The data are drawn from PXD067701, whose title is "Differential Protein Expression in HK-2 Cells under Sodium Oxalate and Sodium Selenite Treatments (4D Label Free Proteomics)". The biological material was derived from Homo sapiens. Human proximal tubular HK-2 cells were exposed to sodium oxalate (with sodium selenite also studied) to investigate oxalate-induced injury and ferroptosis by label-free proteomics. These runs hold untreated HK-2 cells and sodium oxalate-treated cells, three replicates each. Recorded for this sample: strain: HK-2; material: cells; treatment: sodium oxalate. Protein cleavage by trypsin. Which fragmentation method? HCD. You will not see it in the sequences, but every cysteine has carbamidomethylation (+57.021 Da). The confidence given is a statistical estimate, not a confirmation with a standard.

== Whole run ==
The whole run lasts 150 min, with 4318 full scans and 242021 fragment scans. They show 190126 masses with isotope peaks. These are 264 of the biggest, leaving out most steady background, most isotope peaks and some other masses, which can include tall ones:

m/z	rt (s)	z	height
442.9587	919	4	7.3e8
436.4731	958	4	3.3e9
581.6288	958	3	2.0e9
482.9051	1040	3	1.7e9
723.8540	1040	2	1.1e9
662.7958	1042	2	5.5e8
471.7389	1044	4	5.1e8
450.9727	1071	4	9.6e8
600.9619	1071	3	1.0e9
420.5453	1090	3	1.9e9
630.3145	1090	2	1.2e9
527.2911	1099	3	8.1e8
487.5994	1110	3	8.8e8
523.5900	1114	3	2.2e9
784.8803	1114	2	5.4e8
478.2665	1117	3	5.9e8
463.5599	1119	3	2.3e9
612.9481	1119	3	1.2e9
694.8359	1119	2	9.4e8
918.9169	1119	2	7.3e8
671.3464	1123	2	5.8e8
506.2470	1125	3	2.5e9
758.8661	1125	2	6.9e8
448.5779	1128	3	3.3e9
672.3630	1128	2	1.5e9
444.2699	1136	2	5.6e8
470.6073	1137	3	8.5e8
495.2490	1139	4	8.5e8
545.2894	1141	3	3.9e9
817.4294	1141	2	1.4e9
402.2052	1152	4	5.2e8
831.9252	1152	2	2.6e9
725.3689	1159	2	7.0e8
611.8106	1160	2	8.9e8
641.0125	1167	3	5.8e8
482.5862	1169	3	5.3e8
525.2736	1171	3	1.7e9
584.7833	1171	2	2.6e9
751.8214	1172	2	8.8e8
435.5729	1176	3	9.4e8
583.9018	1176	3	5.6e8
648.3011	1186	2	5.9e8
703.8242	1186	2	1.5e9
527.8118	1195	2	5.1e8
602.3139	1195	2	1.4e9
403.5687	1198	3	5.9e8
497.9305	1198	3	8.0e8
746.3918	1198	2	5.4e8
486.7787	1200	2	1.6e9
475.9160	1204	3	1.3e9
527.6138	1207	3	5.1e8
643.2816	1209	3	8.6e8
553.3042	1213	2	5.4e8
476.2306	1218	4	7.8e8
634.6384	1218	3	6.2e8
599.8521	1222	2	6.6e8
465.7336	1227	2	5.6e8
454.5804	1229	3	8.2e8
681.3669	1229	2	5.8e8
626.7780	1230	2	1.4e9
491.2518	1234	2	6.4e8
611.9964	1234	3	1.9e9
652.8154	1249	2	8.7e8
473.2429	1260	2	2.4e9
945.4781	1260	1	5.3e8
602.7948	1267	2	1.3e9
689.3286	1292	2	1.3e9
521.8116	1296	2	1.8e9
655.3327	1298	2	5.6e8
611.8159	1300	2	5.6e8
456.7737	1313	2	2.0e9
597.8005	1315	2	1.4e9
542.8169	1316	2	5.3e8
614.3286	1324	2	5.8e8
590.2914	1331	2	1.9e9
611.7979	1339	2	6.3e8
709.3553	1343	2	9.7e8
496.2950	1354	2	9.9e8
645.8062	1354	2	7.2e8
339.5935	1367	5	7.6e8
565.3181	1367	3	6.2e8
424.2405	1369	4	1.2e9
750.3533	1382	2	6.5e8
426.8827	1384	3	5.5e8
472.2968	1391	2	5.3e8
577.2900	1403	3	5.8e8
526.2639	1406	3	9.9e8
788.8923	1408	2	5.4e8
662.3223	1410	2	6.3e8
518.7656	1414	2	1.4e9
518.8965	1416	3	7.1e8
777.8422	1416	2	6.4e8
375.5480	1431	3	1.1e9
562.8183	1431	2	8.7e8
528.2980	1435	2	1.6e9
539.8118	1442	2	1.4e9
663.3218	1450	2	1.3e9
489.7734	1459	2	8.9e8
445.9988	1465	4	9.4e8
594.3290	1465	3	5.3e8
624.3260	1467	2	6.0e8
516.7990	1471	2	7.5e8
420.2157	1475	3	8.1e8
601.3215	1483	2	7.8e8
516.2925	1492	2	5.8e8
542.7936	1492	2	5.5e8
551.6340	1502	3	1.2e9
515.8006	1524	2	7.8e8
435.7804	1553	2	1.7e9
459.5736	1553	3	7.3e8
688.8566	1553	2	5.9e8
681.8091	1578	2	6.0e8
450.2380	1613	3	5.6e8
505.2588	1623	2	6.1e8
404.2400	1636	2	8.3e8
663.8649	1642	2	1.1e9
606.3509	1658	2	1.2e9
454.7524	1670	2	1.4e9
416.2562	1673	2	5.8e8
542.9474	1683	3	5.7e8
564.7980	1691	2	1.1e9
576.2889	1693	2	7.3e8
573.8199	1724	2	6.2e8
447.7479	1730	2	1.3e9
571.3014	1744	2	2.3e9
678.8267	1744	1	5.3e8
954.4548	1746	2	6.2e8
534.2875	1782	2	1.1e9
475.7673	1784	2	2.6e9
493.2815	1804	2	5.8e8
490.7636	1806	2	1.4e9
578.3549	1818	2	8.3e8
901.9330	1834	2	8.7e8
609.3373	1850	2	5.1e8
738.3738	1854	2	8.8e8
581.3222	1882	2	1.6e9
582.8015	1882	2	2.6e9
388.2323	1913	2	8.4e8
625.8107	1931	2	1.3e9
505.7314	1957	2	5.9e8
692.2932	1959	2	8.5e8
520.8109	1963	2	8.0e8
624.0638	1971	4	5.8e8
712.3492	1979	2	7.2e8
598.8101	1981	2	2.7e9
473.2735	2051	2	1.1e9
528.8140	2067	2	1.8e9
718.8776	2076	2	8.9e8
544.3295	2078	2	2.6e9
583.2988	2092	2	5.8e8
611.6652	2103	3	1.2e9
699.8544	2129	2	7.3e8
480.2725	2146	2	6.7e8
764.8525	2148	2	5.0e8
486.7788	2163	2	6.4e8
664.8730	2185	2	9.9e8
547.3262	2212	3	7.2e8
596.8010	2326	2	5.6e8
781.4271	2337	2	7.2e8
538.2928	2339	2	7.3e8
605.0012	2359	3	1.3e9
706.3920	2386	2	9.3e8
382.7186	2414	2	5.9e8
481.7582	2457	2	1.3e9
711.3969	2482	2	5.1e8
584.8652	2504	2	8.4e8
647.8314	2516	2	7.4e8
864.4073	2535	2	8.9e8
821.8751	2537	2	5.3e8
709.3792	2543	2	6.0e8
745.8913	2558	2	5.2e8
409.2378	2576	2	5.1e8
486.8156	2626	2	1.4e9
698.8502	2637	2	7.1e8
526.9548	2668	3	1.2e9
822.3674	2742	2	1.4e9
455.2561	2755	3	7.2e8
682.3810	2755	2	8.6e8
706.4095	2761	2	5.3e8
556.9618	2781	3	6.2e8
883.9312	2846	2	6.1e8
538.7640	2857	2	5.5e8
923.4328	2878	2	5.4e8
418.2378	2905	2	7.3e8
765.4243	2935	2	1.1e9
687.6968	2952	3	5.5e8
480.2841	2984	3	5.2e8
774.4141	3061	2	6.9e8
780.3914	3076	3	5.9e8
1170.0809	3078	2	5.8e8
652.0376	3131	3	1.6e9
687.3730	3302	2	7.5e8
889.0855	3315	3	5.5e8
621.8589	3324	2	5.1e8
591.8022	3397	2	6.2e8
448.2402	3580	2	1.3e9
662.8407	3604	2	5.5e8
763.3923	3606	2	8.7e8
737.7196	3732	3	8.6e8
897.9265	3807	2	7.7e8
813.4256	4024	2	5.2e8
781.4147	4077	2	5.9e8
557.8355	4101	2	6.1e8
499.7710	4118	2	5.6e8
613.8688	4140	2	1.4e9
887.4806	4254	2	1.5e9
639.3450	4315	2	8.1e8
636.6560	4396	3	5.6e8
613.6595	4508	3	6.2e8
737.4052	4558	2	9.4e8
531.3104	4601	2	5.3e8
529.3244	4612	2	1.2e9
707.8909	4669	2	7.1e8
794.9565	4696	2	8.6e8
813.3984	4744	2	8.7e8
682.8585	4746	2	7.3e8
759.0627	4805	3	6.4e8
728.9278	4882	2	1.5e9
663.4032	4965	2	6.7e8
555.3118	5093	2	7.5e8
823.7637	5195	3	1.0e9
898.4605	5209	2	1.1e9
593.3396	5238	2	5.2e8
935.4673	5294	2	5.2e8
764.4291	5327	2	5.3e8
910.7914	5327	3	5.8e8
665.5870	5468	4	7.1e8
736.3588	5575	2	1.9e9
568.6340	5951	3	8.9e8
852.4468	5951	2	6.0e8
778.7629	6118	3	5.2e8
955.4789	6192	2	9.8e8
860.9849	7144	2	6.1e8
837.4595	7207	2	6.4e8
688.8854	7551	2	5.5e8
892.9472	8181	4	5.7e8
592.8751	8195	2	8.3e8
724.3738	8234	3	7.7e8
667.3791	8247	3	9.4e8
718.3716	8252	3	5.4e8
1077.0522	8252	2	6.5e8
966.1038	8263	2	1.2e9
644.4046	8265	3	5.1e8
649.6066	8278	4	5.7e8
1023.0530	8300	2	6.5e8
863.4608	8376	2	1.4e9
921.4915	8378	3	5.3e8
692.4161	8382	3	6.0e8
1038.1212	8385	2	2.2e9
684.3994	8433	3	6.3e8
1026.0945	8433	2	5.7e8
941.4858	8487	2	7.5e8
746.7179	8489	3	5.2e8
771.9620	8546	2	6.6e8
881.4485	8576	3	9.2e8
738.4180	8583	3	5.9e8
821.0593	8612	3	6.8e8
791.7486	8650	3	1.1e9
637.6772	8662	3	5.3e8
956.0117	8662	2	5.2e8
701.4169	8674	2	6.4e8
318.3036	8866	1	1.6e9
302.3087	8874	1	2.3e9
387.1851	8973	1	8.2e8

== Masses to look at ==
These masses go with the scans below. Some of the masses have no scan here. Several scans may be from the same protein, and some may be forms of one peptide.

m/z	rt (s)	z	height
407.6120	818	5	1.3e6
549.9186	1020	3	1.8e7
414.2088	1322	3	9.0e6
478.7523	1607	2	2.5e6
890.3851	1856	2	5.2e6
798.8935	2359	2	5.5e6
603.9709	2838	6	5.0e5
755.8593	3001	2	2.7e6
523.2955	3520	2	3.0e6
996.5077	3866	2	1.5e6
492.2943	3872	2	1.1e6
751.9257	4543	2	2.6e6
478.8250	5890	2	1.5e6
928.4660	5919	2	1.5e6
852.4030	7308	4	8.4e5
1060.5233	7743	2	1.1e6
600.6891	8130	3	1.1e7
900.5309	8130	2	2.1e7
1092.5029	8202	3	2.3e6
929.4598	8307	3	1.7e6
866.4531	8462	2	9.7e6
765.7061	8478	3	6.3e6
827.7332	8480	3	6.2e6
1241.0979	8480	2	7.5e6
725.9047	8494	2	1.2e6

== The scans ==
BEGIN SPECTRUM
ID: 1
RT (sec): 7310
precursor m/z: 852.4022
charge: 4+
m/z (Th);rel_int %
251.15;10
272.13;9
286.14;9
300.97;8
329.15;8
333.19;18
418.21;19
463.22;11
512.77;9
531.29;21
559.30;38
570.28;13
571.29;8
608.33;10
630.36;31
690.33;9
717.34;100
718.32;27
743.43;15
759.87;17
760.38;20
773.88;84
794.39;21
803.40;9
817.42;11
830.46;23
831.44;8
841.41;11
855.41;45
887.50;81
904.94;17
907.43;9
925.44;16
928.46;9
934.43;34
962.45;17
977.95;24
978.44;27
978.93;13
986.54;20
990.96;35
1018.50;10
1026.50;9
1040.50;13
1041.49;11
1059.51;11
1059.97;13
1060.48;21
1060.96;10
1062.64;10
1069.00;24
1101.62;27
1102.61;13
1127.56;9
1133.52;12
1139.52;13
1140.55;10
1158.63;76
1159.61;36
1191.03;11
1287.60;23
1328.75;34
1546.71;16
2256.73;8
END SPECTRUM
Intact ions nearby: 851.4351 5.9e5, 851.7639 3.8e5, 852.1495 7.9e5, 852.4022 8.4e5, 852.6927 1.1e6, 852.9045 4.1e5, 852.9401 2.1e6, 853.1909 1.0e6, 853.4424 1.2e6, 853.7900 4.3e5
Sequences that fit:
* KHNEVWMVDFYSPWCHPCQVLMPEWK via the M+3 peak (confidence 85%)
From: DnaJ homolog subfamily C member 10 (DNAJC10, Q8IXB1)
Matched peaks: 333.19 y2+ | 463.22 b7++ | 559.30 y4+ | 570.28 b9++ | 690.33 y5+ | 794.39 b6+ | 803.40 y6+ | 907.43 b7-H2O+ | 925.44 b7+ | 934.43 y14++ | 977.95 y15++ | 1139.52 b9+ | 1287.60 y10+

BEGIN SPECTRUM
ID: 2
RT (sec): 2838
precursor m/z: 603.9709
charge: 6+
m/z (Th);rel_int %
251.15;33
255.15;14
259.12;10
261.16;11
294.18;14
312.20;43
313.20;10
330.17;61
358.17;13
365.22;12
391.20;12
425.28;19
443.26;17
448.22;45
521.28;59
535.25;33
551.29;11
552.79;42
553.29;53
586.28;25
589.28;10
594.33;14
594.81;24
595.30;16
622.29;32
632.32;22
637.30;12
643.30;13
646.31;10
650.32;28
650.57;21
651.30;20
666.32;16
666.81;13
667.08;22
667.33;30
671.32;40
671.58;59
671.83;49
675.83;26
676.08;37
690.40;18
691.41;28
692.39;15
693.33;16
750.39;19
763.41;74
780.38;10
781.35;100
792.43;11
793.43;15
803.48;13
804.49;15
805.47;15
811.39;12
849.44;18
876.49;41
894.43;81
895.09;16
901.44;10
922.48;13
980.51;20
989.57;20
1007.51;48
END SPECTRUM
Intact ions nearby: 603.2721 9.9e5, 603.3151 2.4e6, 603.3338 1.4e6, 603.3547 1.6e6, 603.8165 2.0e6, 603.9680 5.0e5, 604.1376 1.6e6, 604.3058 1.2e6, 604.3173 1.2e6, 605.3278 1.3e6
Sequences that fit:
* LHTFESHKDEIFQVHWSPHNETILASSGTDR (confidence 90%)
From: Histone-binding protein RBBP7 (RBBP7, Q16576)
Matched peaks: 251.15 b2+ | 259.12 y5-H2O++ | 391.20 y3+ | 448.22 y4+ | 535.25 y5+ | 622.29 y6+ | 632.32 y12++ | 693.33 y7+ | 980.51 b8+

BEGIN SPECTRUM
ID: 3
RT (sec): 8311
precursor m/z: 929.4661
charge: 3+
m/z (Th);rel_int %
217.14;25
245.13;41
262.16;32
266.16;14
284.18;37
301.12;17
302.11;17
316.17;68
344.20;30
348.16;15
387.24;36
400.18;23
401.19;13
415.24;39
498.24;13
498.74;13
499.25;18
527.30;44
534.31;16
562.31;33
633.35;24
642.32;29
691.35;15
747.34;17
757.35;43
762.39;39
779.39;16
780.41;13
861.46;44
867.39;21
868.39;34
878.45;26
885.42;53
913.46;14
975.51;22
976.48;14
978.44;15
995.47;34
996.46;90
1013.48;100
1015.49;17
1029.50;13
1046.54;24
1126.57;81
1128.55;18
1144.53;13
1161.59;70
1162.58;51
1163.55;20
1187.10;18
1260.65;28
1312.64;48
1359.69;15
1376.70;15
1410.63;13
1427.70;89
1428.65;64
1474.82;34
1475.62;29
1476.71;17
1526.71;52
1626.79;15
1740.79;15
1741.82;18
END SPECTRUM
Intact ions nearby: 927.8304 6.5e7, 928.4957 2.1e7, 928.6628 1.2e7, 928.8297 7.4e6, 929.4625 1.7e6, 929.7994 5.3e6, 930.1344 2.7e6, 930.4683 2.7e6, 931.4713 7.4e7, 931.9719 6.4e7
Sequences that fit:
* APFVFAEVNADVVDWIQQDDGSVHK (confidence 90%)
* PAFVFAEVNADVVDWIQQDDGSVHK (confidence 5%)
These differ by one swap of neighbours.
From: Protein-glutamine gamma-glutamyltransferase 2 (TGM2, P21980)
Matched peaks, assuming the first: 217.14 internal PF-CO | 245.13 internal PF | 266.16 y2-H2O+ | 284.18 y2+ | 301.12 internal NAD | 302.11 internal DW | 316.17 b3+ | 348.16 internal FAE | 387.24 a4+ | 415.24 b4+ | 498.24 y9-H2O++ | 527.30 y5+ | 534.31 a5+ | 562.31 b5+ | 633.35 b6+ | 642.32 y6+ | 691.35 internal PFVFAE | 757.35 y7+ | 762.39 b7+ | 861.46 b8+ | 867.39 y8-H2O+ | 868.39 y8-NH3+ | 885.42 y8+ | 975.51 b9+ | 995.47 y9-H2O+ | 996.46 y9-NH3+ | 1013.48 y9+ | 1029.50 b10-NH3+ | 1046.54 b10+ | 1126.57 y10+ | 1144.53 b11-NH3+ | 1161.59 b11+ | 1260.65 b12+ | 1312.64 y11+ | 1359.69 b13+ | 1410.63 y12-NH3+ | 1427.70 y12+ | 1526.71 y13+

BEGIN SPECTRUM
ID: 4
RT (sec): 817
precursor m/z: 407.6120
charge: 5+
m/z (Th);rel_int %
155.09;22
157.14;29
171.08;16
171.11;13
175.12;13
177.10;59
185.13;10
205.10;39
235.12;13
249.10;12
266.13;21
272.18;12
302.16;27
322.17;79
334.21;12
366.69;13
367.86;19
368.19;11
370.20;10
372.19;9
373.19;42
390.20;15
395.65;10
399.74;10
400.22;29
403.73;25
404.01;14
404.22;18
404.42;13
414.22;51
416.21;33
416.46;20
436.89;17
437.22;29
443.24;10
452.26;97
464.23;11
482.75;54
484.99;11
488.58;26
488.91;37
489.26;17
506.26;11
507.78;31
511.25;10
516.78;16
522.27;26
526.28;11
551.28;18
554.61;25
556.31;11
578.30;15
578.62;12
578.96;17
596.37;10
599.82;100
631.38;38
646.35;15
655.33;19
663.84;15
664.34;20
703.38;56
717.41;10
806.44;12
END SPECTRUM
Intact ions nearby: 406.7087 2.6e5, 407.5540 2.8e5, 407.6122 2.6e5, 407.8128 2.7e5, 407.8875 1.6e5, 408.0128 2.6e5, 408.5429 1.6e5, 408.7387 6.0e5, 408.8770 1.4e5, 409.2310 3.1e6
Sequences that fit:
* PGFAPTHQPHHCAPARPR (confidence 99%)
From: Latent-transforming growth factor beta-binding protein 4 (LTBP4, Q8N2S1)
Matched peaks: 155.09 b2+ | 175.12 y1+ | 272.18 y2+ | 302.16 b3+ | 322.17 y8+++ | 334.21 y6++ | 367.86 y9+++ | 373.19 b4+ | 404.01 precursor-H2O^5 | 414.22 y7++ | 464.23 internal PTHQ | 482.75 y8++ | 488.58 y12+++ | 522.27 y13+++ | 551.28 y9++ | 554.61 y14+++ | 578.30 y15+++ | 596.37 y5+ | 599.82 y10++ | 655.33 y11-NH3++ | 663.84 y11++ | 664.34 y11++ isotope

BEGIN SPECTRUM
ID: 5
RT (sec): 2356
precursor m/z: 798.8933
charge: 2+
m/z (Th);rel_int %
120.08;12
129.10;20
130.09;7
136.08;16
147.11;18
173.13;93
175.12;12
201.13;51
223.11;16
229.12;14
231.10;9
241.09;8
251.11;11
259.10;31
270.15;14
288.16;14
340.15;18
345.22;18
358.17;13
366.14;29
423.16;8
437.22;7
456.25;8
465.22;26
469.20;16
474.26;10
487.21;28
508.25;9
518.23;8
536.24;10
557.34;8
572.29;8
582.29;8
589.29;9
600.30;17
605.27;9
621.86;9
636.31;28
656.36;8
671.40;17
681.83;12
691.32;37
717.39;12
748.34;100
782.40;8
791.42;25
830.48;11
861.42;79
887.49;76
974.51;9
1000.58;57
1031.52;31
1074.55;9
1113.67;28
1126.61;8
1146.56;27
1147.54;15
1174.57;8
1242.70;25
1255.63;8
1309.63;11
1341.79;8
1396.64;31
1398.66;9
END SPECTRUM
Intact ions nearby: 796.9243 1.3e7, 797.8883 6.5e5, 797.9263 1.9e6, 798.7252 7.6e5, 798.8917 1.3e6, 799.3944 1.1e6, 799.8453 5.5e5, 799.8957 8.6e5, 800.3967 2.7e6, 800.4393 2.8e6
Sequences that fit:
* TVSYN(deam)GILGPECGTK (confidence 99%)
From: Protein-glutamine gamma-glutamyltransferase 2 (TGM2, P21980)
Matched peaks: 129.10 y1-H2O+ | 130.09 y1-NH3+ | 136.08 imm(Y) | 147.11 y1+ | 173.13 a2+ | 201.13 b2+ | 223.11 internal SY-CO | 251.11 internal SY | 270.15 b3-H2O+ | 465.22 y4+ | 605.27 b6-H2O+ | 691.32 y6+ | 748.34 y7+ | 861.42 y8+ | 974.51 y9+ | 1031.52 y10+ | 1146.56 y11+ | 1309.63 y12+ | 1396.64 y13+

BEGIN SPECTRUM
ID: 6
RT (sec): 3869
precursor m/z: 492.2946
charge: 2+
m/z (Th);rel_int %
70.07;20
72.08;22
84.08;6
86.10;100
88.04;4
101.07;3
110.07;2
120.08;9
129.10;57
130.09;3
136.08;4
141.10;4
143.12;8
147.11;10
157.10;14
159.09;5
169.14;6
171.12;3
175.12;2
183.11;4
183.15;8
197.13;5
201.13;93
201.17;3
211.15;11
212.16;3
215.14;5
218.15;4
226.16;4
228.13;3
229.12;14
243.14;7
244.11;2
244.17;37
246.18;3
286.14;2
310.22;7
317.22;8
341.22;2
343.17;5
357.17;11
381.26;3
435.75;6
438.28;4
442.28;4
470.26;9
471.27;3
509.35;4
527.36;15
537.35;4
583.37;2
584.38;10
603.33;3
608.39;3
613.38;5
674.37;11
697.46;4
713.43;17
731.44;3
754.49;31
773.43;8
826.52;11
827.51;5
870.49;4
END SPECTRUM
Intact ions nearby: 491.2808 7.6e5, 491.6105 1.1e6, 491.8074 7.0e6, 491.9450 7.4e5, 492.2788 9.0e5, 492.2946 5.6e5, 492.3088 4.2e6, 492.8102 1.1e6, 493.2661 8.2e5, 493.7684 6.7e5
Sequences that fit:
* LPVAWLER (confidence 45%)
From: GPI-anchor transamidase component GPAA1 (GPAA1, O43292), if the peptide is right
Matched peaks: 70.07 imm(P) | 72.08 imm(V) | 86.10 imm(L/I) | 159.09 imm(W) | 175.12 y1+ | 183.15 a2+ | 211.15 b2+ | 310.22 b3+ | 381.26 b4+ | 435.75 y7++ | 603.33 y4+ | 674.37 y5+ | 773.43 y6+ | 870.49 y7+

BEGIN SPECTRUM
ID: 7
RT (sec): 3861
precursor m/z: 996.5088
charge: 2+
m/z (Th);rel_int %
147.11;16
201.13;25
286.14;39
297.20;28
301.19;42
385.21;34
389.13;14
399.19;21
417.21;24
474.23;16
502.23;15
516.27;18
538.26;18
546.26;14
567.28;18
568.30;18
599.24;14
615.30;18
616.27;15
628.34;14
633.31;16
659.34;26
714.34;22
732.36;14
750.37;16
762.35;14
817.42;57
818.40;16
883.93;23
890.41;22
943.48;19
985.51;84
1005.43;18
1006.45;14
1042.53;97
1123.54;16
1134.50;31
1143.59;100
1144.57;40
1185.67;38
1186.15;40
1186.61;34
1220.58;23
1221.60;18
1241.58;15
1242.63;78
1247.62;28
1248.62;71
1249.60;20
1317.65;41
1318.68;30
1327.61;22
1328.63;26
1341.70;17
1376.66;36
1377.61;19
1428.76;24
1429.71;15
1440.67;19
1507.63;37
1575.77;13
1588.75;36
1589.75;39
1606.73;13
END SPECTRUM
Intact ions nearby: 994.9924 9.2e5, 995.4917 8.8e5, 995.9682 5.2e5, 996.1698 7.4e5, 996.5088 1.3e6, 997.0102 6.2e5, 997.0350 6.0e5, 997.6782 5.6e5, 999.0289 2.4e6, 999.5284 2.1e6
Sequences that fit:
* DSLTFSVVTGPAPSQEAGTK (confidence 90%)
From: Protein-glutamine gamma-glutamyltransferase 2 (TGM2, P21980)
Matched peaks: 147.11 y1+ | 399.19 b4-H2O+ | 417.21 b4+ | 546.26 b5-H2O+ | 615.30 y6-H2O+ | 633.31 y6+ | 732.36 b7-H2O+ | 750.37 b7+ | 817.42 y8+ | 985.51 y10+ | 1042.53 y11+ | 1143.59 y12+ | 1242.63 y13+ | 1341.70 y14+ | 1428.76 y15+

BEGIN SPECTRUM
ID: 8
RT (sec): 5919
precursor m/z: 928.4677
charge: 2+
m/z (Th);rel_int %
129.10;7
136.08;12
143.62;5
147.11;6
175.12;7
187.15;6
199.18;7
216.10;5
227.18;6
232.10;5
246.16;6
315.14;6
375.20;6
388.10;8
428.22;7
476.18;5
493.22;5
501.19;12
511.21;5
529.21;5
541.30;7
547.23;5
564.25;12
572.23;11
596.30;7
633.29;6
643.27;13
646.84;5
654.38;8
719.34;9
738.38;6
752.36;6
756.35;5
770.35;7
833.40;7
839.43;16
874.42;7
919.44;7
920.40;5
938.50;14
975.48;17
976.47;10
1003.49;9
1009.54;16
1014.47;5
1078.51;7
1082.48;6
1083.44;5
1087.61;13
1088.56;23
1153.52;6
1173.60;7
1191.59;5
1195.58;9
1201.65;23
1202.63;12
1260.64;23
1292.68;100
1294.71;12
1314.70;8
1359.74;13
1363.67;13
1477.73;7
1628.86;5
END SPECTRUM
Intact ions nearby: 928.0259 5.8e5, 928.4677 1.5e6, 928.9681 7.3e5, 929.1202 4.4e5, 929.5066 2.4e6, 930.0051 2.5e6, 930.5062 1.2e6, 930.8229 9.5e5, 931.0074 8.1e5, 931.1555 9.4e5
Sequences that fit:
* SGSFNAPWAVTSLYEAR (confidence 99%)
From: Cholinesterase (BCHE, P06276)
Matched peaks: 136.08 imm(Y) | 175.12 y1+ | 232.10 b3+ | 246.16 y2+ | 375.20 y3+ | 476.18 b5-NH3+ | 564.25 b6+ | 646.84 y11++ | 738.38 y6+ | 839.43 y7+ | 919.44 precursor-H2O++ | 938.50 y8+ | 1009.54 y9+ | 1292.68 y11+ | 1477.73 y13+

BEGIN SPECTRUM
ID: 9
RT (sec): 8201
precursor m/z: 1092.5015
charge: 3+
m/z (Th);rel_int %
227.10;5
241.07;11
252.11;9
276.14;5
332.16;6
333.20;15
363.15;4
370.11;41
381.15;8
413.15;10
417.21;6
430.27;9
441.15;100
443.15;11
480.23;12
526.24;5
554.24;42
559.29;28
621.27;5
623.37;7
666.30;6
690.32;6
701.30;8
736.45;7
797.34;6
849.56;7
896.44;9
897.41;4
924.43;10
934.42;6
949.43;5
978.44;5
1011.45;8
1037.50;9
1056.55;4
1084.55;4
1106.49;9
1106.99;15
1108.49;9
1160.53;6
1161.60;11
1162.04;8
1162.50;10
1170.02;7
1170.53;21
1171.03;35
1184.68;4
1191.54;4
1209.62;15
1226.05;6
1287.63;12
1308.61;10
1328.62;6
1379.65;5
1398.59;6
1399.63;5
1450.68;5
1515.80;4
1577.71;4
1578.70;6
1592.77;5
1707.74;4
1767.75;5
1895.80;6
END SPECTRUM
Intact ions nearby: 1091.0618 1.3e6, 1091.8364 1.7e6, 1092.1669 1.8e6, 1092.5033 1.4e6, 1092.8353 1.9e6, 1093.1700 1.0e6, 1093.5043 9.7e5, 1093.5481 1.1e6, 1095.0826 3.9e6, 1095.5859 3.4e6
Sequences that fit:
* HNEVWMVDFYSPWCHPCQVLMPEWK (confidence 90%)
From: DnaJ homolog subfamily C member 10 (DNAJC10, Q8IXB1)
Matched peaks: 252.11 b2+ | 333.20 y2+ | 363.15 b3-H2O+ | 381.15 b3+ | 480.23 b4+ | 559.29 y4+ | 666.30 b5+ | 690.32 y5+ | 797.34 b6+ | 934.42 y14++ | 1011.45 b8+ | 1287.63 y10+ | 1398.59 b22-H2O++

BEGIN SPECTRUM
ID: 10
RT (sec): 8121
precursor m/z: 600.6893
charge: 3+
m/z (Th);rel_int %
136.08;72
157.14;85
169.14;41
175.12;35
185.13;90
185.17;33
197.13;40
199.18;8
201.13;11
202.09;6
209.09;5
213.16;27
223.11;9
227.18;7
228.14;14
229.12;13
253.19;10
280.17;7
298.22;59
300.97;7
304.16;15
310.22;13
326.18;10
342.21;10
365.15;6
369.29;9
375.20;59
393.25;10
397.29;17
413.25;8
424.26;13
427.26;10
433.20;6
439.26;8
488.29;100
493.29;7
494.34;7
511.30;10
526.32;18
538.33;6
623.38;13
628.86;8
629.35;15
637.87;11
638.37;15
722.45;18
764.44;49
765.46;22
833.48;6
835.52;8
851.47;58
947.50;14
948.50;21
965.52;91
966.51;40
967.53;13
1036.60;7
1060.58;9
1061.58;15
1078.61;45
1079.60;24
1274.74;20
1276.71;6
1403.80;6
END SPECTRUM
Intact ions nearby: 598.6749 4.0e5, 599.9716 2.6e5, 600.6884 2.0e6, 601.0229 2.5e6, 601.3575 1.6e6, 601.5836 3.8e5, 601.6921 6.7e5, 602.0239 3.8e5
Sequences that fit:
* ALLVEPVINSYLLAER (confidence 99%)
From: Protein-glutamine gamma-glutamyltransferase 2 (TGM2, P21980)
Matched peaks: 136.08 imm(Y) | 157.14 a2+ | 169.14 internal PV-CO | 175.12 y1+ | 185.13 b2+ | 185.17 internal LV-CO | 197.13 internal PV | 199.18 internal LL-CO | 201.13 internal VE-CO | 202.09 internal NS | 213.16 internal LV | 227.18 internal LL | 228.14 internal IN | 229.12 internal VE | 298.22 b3+ | 304.16 y2+ | 310.22 internal PVI | 342.21 internal LVE | 369.29 a4+ | 375.20 y3+ | 397.29 b4+ | 424.26 internal PVIN | 439.26 internal LVEP | 488.29 y4+ | 526.32 b5+ | 623.38 b6+ | 628.86 y11-H2O++ | 629.35 y11-NH3++ | 637.87 y11++ | 638.37 y11++ isotope | 722.45 b7+ | 764.44 y6+ | 851.47 y7+ | 947.50 y8-H2O+ | 948.50 y8-NH3+ | 965.52 y8+ | 1036.60 b10+ | 1060.58 y9-H2O+ | 1061.58 y9-NH3+ | 1078.61 y9+ | 1274.74 y11+

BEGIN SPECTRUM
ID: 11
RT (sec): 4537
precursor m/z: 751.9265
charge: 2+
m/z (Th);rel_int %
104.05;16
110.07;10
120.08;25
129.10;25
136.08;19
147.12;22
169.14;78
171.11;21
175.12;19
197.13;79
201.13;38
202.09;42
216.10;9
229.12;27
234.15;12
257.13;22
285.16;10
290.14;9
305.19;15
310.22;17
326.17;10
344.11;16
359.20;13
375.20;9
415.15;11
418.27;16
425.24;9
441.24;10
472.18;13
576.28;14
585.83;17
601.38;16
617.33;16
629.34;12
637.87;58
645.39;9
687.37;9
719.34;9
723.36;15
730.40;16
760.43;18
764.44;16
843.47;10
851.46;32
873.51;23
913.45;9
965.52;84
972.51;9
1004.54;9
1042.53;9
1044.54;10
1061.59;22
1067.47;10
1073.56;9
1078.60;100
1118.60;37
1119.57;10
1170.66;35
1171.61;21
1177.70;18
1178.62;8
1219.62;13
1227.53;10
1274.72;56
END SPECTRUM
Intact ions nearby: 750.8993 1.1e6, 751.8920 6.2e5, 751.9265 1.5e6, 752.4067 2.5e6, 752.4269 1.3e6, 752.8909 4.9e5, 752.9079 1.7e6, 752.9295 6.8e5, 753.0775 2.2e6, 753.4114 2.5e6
Against scan 10, the neutral mass is about 297.21 Da lighter. The peaks in common include that scan's y1+, y3+, y6+, y7+, y8+, y9+, y11+ and y11++. Moved by the same mass: scan 10's b6+ to 326.17 (b3+ here), b7+ to 425.24 (b4+ here).
Sequences that fit:
* VEPVINSYLLAER (confidence 99%)
From: Protein-glutamine gamma-glutamyltransferase 2 (TGM2, P21980)
Matched peaks: 136.08 imm(Y) | 175.12 y1+ | 201.13 a2+ | 229.12 b2+ | 310.22 internal PVI | 326.17 b3+ | 375.20 y3+ | 425.24 b4+ | 601.38 y5+ | 629.34 y11-NH3++ | 637.87 y11++ | 764.44 y6+ | 851.46 y7+ | 965.52 y8+ | 1061.59 y9-NH3+ | 1078.60 y9+ | 1274.72 y11+

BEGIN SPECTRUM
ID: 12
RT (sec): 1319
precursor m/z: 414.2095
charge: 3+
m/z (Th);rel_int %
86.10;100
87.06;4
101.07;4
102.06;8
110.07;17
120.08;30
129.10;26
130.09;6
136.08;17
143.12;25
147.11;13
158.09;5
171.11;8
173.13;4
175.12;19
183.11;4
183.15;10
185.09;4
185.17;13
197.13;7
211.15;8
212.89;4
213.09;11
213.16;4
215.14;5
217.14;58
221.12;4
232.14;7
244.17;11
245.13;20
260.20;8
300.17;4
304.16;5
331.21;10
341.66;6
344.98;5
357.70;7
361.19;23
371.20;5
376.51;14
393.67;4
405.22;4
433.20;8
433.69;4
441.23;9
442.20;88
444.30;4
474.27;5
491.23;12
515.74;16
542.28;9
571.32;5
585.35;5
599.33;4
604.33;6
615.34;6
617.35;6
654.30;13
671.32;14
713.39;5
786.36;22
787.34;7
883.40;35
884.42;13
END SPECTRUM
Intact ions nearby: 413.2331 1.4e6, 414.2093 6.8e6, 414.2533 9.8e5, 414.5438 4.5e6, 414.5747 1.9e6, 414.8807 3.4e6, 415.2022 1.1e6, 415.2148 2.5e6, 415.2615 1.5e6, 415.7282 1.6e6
Sequences that fit:
* LPFPDETHER (confidence 99%)
From: GPI-anchor transamidase component GPAA1 (GPAA1, O43292)
Matched peaks: 86.10 imm(L/I) | 102.06 imm(E) | 110.07 imm(H) | 120.08 imm(F) | 158.09 y1-NH3+ | 175.12 y1+ | 183.15 a2+ | 185.09 internal PD-CO | 211.15 b2+ | 213.09 internal PD | 217.14 internal PF-CO | 221.12 y3++ | 245.13 internal PF | 304.16 y2+ | 376.51 y9+++ | 393.67 y6++ | 433.69 y7-NH3++ | 441.23 y3+ | 442.20 y7++ | 515.74 y8++ | 542.28 y4+ | 671.32 y5+ | 883.40 y7+

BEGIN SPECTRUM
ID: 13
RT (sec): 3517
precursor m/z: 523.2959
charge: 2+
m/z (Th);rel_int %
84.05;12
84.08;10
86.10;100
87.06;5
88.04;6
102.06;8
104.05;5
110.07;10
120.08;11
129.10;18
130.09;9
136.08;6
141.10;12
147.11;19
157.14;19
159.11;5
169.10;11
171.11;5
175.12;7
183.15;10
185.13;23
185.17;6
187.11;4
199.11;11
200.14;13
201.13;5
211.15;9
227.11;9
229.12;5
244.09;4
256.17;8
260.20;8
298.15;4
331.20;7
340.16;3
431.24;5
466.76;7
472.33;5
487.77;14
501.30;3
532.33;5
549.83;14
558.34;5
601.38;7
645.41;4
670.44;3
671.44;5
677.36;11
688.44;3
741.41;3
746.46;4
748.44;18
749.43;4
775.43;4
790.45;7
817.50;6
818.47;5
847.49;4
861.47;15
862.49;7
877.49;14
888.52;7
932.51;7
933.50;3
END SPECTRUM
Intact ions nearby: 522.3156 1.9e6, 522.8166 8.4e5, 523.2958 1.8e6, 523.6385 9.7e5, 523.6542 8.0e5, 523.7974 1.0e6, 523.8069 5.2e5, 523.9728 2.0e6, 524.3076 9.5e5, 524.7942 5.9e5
Sequences that fit:
* APEFELLAR (confidence 99%)
From: DnaJ homolog subfamily C member 10 (DNAJC10, Q8IXB1)
Matched peaks: 84.05 imm(E-H2O) | 86.10 imm(L/I) | 102.06 imm(E) | 120.08 imm(F) | 141.10 a2+ | 169.10 b2+ | 175.12 y1+ | 298.15 b3+ | 472.33 y4+ | 487.77 y8++ | 601.38 y5+ | 748.44 y6+ | 877.49 y7+

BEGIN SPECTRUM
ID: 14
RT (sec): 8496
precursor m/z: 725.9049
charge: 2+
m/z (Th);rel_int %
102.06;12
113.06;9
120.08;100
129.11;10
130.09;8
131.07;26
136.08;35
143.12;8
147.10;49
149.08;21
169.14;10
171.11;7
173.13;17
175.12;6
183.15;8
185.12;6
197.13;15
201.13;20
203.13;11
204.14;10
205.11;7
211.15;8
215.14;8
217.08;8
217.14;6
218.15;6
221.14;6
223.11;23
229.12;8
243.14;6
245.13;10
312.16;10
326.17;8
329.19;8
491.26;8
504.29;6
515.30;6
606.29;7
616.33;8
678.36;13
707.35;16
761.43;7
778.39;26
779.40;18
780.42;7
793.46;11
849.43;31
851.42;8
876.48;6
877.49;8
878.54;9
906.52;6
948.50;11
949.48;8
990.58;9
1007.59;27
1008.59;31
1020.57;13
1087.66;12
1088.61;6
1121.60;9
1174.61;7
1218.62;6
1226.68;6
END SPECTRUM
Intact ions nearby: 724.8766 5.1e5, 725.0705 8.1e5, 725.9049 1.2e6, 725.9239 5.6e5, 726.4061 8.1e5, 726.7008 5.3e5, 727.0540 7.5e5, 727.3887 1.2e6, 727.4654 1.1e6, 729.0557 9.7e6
Sequences that fit:
* DTLTNLESLFLGK (confidence 70%)
From: Protein phosphatase 1 regulatory subunit 7 (PPP1R7, Q15435), if the peptide is right
Matched peaks: 120.08 imm(F) | 130.09 y1-NH3+ | 204.14 y2+ | 217.08 b2+ | 312.16 b3-H2O+ | 906.52 y8+ | 1020.57 y9+ | 1121.60 y10+

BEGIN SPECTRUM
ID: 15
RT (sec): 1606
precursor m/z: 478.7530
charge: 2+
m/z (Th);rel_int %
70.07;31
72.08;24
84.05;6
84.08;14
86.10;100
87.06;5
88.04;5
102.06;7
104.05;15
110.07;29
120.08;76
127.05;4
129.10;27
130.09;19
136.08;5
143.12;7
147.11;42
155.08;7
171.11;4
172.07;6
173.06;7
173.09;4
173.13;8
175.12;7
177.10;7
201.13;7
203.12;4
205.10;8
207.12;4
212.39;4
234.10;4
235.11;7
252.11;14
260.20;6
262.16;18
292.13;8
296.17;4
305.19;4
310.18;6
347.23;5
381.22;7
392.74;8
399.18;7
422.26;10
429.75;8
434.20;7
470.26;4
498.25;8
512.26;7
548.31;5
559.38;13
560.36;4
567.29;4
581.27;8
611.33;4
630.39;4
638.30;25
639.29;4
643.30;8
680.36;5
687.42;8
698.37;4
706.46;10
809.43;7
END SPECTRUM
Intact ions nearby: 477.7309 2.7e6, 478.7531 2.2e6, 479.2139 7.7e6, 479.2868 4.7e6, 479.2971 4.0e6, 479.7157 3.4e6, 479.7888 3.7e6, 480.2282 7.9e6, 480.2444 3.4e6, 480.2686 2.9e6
Sequences that fit:
* FGGFGSVTGK (confidence 65%)
From: Histone-binding protein RBBP7 (RBBP7, Q16576), if the peptide is right
Matched peaks: 72.08 imm(V) | 84.08 imm(K-NH3) | 120.08 imm(F) | 129.10 y1-H2O+ | 130.09 y1-NH3+ | 147.11 y1+ | 177.10 a2+ | 205.10 b2+ | 305.19 y3+ | 548.31 y6+ | 809.43 y9+

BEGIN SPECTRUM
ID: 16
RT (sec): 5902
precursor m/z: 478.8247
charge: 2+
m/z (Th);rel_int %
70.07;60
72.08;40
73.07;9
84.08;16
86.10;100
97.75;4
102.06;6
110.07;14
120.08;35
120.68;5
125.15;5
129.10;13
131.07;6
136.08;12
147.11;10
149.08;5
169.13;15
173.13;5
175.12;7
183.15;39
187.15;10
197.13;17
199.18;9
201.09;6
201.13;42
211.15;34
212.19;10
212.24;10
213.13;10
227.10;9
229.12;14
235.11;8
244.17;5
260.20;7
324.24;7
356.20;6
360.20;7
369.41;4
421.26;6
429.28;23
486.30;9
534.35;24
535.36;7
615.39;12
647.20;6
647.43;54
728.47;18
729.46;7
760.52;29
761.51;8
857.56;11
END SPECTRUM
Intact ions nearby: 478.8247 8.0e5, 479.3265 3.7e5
Sequences that fit:
* VPIIIVFR (confidence 99%)
From: DNA-directed RNA polymerase II subunit RPB2 (POLR2B, P30876)
Matched peaks: 70.07 imm(P) | 72.08 imm(V) | 86.10 imm(L/I) | 120.08 imm(F) | 169.13 a2+ | 175.12 y1+ | 183.15 internal PI-CO | 197.13 b2+ | 211.15 internal PI | 421.26 y3+ | 429.28 y7++ | 534.35 y4+ | 647.43 y5+ | 760.52 y6+ | 857.56 y7+

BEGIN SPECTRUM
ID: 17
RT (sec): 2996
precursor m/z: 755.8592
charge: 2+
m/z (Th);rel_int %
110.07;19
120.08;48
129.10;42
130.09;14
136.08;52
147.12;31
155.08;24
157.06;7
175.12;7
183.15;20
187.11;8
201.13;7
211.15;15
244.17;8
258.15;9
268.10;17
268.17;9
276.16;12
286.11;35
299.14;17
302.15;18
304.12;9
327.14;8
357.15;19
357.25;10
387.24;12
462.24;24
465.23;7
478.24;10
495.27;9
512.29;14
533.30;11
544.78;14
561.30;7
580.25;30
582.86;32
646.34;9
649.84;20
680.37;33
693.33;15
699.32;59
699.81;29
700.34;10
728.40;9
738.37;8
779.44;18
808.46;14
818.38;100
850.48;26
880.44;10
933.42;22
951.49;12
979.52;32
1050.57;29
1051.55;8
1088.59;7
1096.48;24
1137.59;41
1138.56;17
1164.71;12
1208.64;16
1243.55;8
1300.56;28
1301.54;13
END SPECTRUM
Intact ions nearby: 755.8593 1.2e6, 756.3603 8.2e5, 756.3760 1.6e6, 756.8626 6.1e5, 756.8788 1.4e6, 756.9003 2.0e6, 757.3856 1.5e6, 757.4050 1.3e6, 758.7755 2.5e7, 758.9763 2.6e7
Sequences that fit:
* LPGFYDPCVGEEK (confidence 99%)
From: DnaJ homolog subfamily C member 11 (DNAJC11, Q9NVH1)
Matched peaks: 120.08 imm(F) | 129.10 y1-H2O+ | 130.09 y1-NH3+ | 136.08 imm(Y) | 147.12 y1+ | 183.15 a2+ | 211.15 b2+ | 258.15 y2-H2O+ | 268.17 b3+ | 276.16 y2+ | 302.15 internal PGF | 561.30 y5+ | 580.25 internal PGFYD | 693.33 b6+ | 699.32 y12++ | 818.38 y7+ | 933.42 y8+ | 1096.48 y9+ | 1243.55 y10+ | 1300.56 y11+

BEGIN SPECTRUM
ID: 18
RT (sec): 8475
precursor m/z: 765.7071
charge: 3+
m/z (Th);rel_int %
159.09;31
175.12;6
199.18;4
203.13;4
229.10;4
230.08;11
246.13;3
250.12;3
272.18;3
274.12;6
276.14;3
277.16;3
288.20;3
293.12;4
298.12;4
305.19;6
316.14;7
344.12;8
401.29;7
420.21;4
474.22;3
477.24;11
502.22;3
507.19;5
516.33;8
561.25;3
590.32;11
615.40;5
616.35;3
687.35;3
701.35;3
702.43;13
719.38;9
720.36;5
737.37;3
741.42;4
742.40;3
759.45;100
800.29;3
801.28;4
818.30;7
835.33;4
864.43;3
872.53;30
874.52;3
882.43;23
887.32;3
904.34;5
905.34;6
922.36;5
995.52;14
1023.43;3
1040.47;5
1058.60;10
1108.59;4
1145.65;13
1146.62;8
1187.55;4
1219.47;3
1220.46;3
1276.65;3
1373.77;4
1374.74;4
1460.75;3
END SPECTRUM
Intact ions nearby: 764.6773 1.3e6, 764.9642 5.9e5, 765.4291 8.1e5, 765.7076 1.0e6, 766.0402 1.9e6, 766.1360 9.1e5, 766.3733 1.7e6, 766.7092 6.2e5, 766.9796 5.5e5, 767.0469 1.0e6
Sequences that fit:
* DNNYGDGVSPMSWIGSVDILR (confidence 99%)
From: Protein-glutamine gamma-glutamyltransferase 2 (TGM2, P21980)
Matched peaks: 159.09 imm(W) | 175.12 y1+ | 230.08 b2+ | 246.13 internal SW-CO | 274.12 internal SW | 288.20 y2+ | 298.12 internal SPM-H2O | 316.14 internal SPM | 344.12 b3+ | 401.29 y3+ | 502.22 internal PMSW | 507.19 b4+ | 516.33 y4+ | 615.40 y5+ | 687.35 y12++ | 702.43 y6+ | 741.42 y7-H2O+ | 742.40 y7-NH3+ | 759.45 y7+ | 818.30 b8-NH3+ | 835.33 b8+ | 872.53 y8+ | 904.34 b9-H2O+ | 905.34 b9-NH3+ | 922.36 b9+ | 1058.60 y9+ | 1145.65 y10+ | 1219.47 b12-H2O+ | 1220.46 b12-NH3+ | 1276.65 y11+ | 1460.75 y13+

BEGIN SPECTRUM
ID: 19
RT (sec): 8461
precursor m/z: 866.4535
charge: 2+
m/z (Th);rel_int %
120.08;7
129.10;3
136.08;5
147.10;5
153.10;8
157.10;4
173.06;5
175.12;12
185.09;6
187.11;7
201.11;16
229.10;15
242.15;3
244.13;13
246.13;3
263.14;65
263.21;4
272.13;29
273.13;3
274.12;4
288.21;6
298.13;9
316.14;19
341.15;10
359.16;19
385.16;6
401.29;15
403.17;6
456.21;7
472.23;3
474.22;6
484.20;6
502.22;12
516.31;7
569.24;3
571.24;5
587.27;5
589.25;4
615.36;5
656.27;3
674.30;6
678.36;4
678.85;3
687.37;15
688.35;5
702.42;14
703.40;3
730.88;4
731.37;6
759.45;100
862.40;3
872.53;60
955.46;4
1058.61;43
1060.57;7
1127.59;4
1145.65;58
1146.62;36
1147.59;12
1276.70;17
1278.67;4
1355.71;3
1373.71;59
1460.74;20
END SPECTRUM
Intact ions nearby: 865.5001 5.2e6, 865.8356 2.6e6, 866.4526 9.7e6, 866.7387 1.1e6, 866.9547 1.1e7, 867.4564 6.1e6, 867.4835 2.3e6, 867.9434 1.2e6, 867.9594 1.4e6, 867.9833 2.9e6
Relative to scan 18, the neutral mass is about 563.21 Da lighter. The peaks in common include that scan's y4+, y6+, y7+, y8+, y9+, y10+, y12++ and y13+. Moved by the same mass: scan 18's b8+ to 272.13 (b3+ here), b9+ to 359.16 (b4+ here).
Sequences that fit:
* DGVSPMSWIGSVDILR (confidence 99%)
From: Protein-glutamine gamma-glutamyltransferase 2 (TGM2, P21980)
Matched peaks: 129.10 internal GV-CO | 157.10 internal GV | 173.06 b2+ | 175.12 y1+ | 185.09 internal SP | 187.11 internal VS | 201.11 internal PM-CO | 229.10 internal PM | 244.13 a3+ | 272.13 b3+ | 274.12 internal SW | 288.21 y2+ | 298.13 internal SPM-H2O | 316.14 internal SPM | 341.15 b4-H2O+ | 359.16 b4+ | 401.29 y3+ | 403.17 internal SPMS | 456.21 b5+ | 502.22 internal PMSW | 516.31 y4+ | 569.24 b6-H2O+ | 656.27 b7-H2O+ | 674.30 b7+ | 678.36 y12-H2O++ | 678.85 y12-NH3++ | 687.37 y12++ | 702.42 y6+ | 730.88 y13++ | 759.45 y7+ | 872.53 y8+ | 955.46 b9-H2O+ | 1058.61 y9+ | 1145.65 y10+ | 1276.70 y11+ | 1355.71 y12-H2O+ | 1373.71 y12+ | 1460.74 y13+

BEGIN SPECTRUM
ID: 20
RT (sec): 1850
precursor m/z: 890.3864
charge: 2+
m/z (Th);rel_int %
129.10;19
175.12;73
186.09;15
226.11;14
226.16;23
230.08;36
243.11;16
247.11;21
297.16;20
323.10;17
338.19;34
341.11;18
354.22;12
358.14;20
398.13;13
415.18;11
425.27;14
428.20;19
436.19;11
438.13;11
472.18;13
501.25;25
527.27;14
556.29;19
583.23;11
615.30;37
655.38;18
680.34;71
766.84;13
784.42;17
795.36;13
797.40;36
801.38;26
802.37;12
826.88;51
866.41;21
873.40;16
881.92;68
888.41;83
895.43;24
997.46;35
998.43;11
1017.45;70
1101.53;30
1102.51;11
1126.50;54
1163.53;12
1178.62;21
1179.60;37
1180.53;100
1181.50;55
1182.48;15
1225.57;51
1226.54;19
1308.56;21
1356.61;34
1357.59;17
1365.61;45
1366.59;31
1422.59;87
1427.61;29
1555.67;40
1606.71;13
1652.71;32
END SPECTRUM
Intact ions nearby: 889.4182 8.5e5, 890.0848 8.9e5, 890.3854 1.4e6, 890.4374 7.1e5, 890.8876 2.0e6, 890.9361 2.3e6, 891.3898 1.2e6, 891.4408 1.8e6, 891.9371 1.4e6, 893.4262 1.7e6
Sequences that fit:
* DNQGGQYESWNYYR (confidence 99%)
From: DnaJ homolog subfamily C member 10 (DNAJC10, Q8IXB1)
Matched peaks: 175.12 y1+ | 230.08 b2+ | 243.11 internal QGG | 338.19 y2+ | 341.11 b3-NH3+ | 358.14 b3+ | 398.13 b4-NH3+ | 472.18 b5+ | 501.25 y3+ | 615.30 y4+ | 766.84 y12-H2O++ | 801.38 y5+ | 888.41 y6+ | 1017.45 y7+ | 1180.53 y8+ | 1308.56 y9+ | 1365.61 y10+ | 1422.59 y11+

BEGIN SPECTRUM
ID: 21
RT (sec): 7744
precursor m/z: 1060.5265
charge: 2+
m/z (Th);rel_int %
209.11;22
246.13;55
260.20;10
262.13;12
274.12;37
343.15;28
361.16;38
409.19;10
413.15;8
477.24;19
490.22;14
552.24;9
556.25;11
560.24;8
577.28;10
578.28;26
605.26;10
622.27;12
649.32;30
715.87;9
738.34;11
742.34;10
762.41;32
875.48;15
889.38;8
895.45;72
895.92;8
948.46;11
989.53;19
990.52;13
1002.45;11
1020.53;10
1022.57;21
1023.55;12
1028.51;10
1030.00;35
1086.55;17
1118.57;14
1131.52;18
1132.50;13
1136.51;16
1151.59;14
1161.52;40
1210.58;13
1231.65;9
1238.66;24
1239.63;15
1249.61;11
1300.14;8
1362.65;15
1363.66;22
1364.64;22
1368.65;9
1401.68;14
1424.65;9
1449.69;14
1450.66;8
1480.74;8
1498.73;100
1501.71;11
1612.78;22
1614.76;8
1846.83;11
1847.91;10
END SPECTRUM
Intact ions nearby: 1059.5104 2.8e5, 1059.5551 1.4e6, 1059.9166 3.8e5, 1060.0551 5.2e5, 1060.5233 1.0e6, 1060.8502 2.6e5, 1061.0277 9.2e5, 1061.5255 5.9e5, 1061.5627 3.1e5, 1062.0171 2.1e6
Sequences that fit:
* CLSFNPYSEFILATGSADK (confidence 90%)
From: Histone-binding protein RBBP7 (RBBP7, Q16576) (or a close relative)
Matched peaks: 246.13 a2+ | 274.12 b2+ | 343.15 b3-H2O+ | 361.16 b3+ | 477.24 y5+ | 490.22 b4-H2O+ | 578.28 y6+ | 622.27 b5+ | 649.32 y7+ | 762.41 y8+ | 875.48 y9+ | 1022.57 y10+ | 1151.59 y11+ | 1401.68 y13+ | 1480.74 y14-H2O+ | 1498.73 y14+ | 1612.78 y15+

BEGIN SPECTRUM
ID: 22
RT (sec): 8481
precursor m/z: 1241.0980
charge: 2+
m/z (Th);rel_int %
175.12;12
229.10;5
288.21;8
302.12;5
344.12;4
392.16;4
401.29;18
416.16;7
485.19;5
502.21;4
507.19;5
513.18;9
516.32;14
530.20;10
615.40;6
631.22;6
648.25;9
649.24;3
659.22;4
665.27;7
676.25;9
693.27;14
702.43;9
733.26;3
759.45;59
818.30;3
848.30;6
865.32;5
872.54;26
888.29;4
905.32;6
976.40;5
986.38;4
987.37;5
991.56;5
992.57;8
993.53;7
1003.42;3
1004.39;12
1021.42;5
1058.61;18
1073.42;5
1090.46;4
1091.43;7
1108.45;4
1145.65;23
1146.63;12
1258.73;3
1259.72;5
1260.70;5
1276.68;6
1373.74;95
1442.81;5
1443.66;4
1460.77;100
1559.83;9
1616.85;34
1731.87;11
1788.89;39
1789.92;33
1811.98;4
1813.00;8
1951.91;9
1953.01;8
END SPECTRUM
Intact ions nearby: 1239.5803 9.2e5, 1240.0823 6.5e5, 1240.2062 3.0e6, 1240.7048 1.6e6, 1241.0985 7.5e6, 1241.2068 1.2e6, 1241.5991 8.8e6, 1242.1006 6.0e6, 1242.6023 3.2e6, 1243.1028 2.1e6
Against scan 18, this peptide measures about 186.08 Da heavier. Shared peaks include that scan's y4+, y5+, y6+, y7+, y8+, y9+, y10+ and y13+. Moved by the same mass: scan 18's b2+ to 416.16 (b3+ here), b3+ to 530.20 (b4+ here), b4+ to 693.27 (b5+ here), b8+ to 1021.42 (b9+ here), b9+ to 1108.45 (b10+ here).
Sequences that fit:
* WDNNYGDGVSPMSWIGSVDILR (confidence 99%)
From: Protein-glutamine gamma-glutamyltransferase 2 (TGM2, P21980)
Matched peaks: 175.12 y1+ | 229.10 internal NN | 288.21 y2+ | 302.12 b2+ | 344.12 internal DNN | 392.16 internal NNY | 401.29 y3+ | 416.16 b3+ | 502.21 a4+ | 507.19 internal DNNY | 513.18 b4-NH3+ | 516.32 y4+ | 530.20 b4+ | 615.40 y5+ | 665.27 a5+ | 676.25 b5-NH3+ | 693.27 b5+ | 702.43 y6+ | 733.26 b6-NH3+ | 759.45 y7+ | 848.30 b7-NH3+ | 865.32 b7+ | 872.54 y8+ | 905.32 b8-NH3+ | 1003.42 b9-H2O+ | 1004.39 b9-NH3+ | 1021.42 b9+ | 1058.61 y9+ | 1091.43 b10-NH3+ | 1108.45 b10+ | 1145.65 y10+ | 1276.68 y11+ | 1373.74 y12+ | 1460.77 y13+ | 1559.83 y14+ | 1616.85 y15+ | 1731.87 y16+ | 1788.89 y17+

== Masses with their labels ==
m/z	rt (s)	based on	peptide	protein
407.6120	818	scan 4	PGFAPTHQPHHCAPARPR	LTBP4
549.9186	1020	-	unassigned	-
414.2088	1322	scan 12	LPFPDETHER	GPAA1
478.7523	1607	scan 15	FGGFGSVTGK (uncertain)	RBBP7, if the peptide is right
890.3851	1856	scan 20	DNQGGQYESWNYYR	DNAJC10
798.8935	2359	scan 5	TVSYN(deam)GILGPECGTK	TGM2
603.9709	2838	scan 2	LHTFESHKDEIFQVHWSPHNETILASSGTDR	RBBP7
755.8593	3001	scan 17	LPGFYDPCVGEEK	DNAJC11
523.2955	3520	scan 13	APEFELLAR	DNAJC10
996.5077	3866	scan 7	DSLTFSVVTGPAPSQEAGTK	TGM2
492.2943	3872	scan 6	LPVAWLER (only a guess)	GPAA1, if the peptide is right
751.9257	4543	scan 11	VEPVINSYLLAER	TGM2
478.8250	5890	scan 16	VPIIIVFR	POLR2B
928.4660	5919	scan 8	SGSFNAPWAVTSLYEAR	BCHE
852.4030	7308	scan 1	KHNEVWMVDFYSPWCHPCQVLMPEWK via the M+3 peak	DNAJC10
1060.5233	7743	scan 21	CLSFNPYSEFILATGSADK	RBBP7 (or a close relative)
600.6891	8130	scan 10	ALLVEPVINSYLLAER	TGM2
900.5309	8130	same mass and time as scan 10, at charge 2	ALLVEPVINSYLLAER	TGM2
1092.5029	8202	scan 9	HNEVWMVDFYSPWCHPCQVLMPEWK	DNAJC10
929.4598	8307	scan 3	APFVFAEVNADVVDWIQQDDGSVHK	TGM2
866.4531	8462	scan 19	DGVSPMSWIGSVDILR	TGM2
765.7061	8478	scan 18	DNNYGDGVSPMSWIGSVDILR	TGM2
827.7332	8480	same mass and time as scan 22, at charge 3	WDNNYGDGVSPMSWIGSVDILR	TGM2
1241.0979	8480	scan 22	WDNNYGDGVSPMSWIGSVDILR	TGM2
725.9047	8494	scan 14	DTLTNLESLFLGK (uncertain)	PPP1R7, if the peptide is right

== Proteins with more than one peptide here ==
- Scans 1, 9, 13 and 20: 4 peptides of DnaJ homolog subfamily C member 10 (DNAJC10, Q8IXB1). These scans cover residues 106-119, 574-599 and 707-715 of its 793 residues.
- Scans 2 and 21: 2 peptides of Histone-binding protein RBBP7 (RBBP7, Q16576). These scans cover residues 277-295 and 309-339 of its 425 residues. 1 of the peptides could also come from a close relative. Scan 15 may belong here too.
- Scans 3, 5, 7, 10, 11, 18, 19 and 22: 8 peptides of Protein-glutamine gamma-glutamyltransferase 2 (TGM2, P21980). These scans cover residues 55-74, 241-262, 390-414, 513-527 and 565-580 of its 687 residues.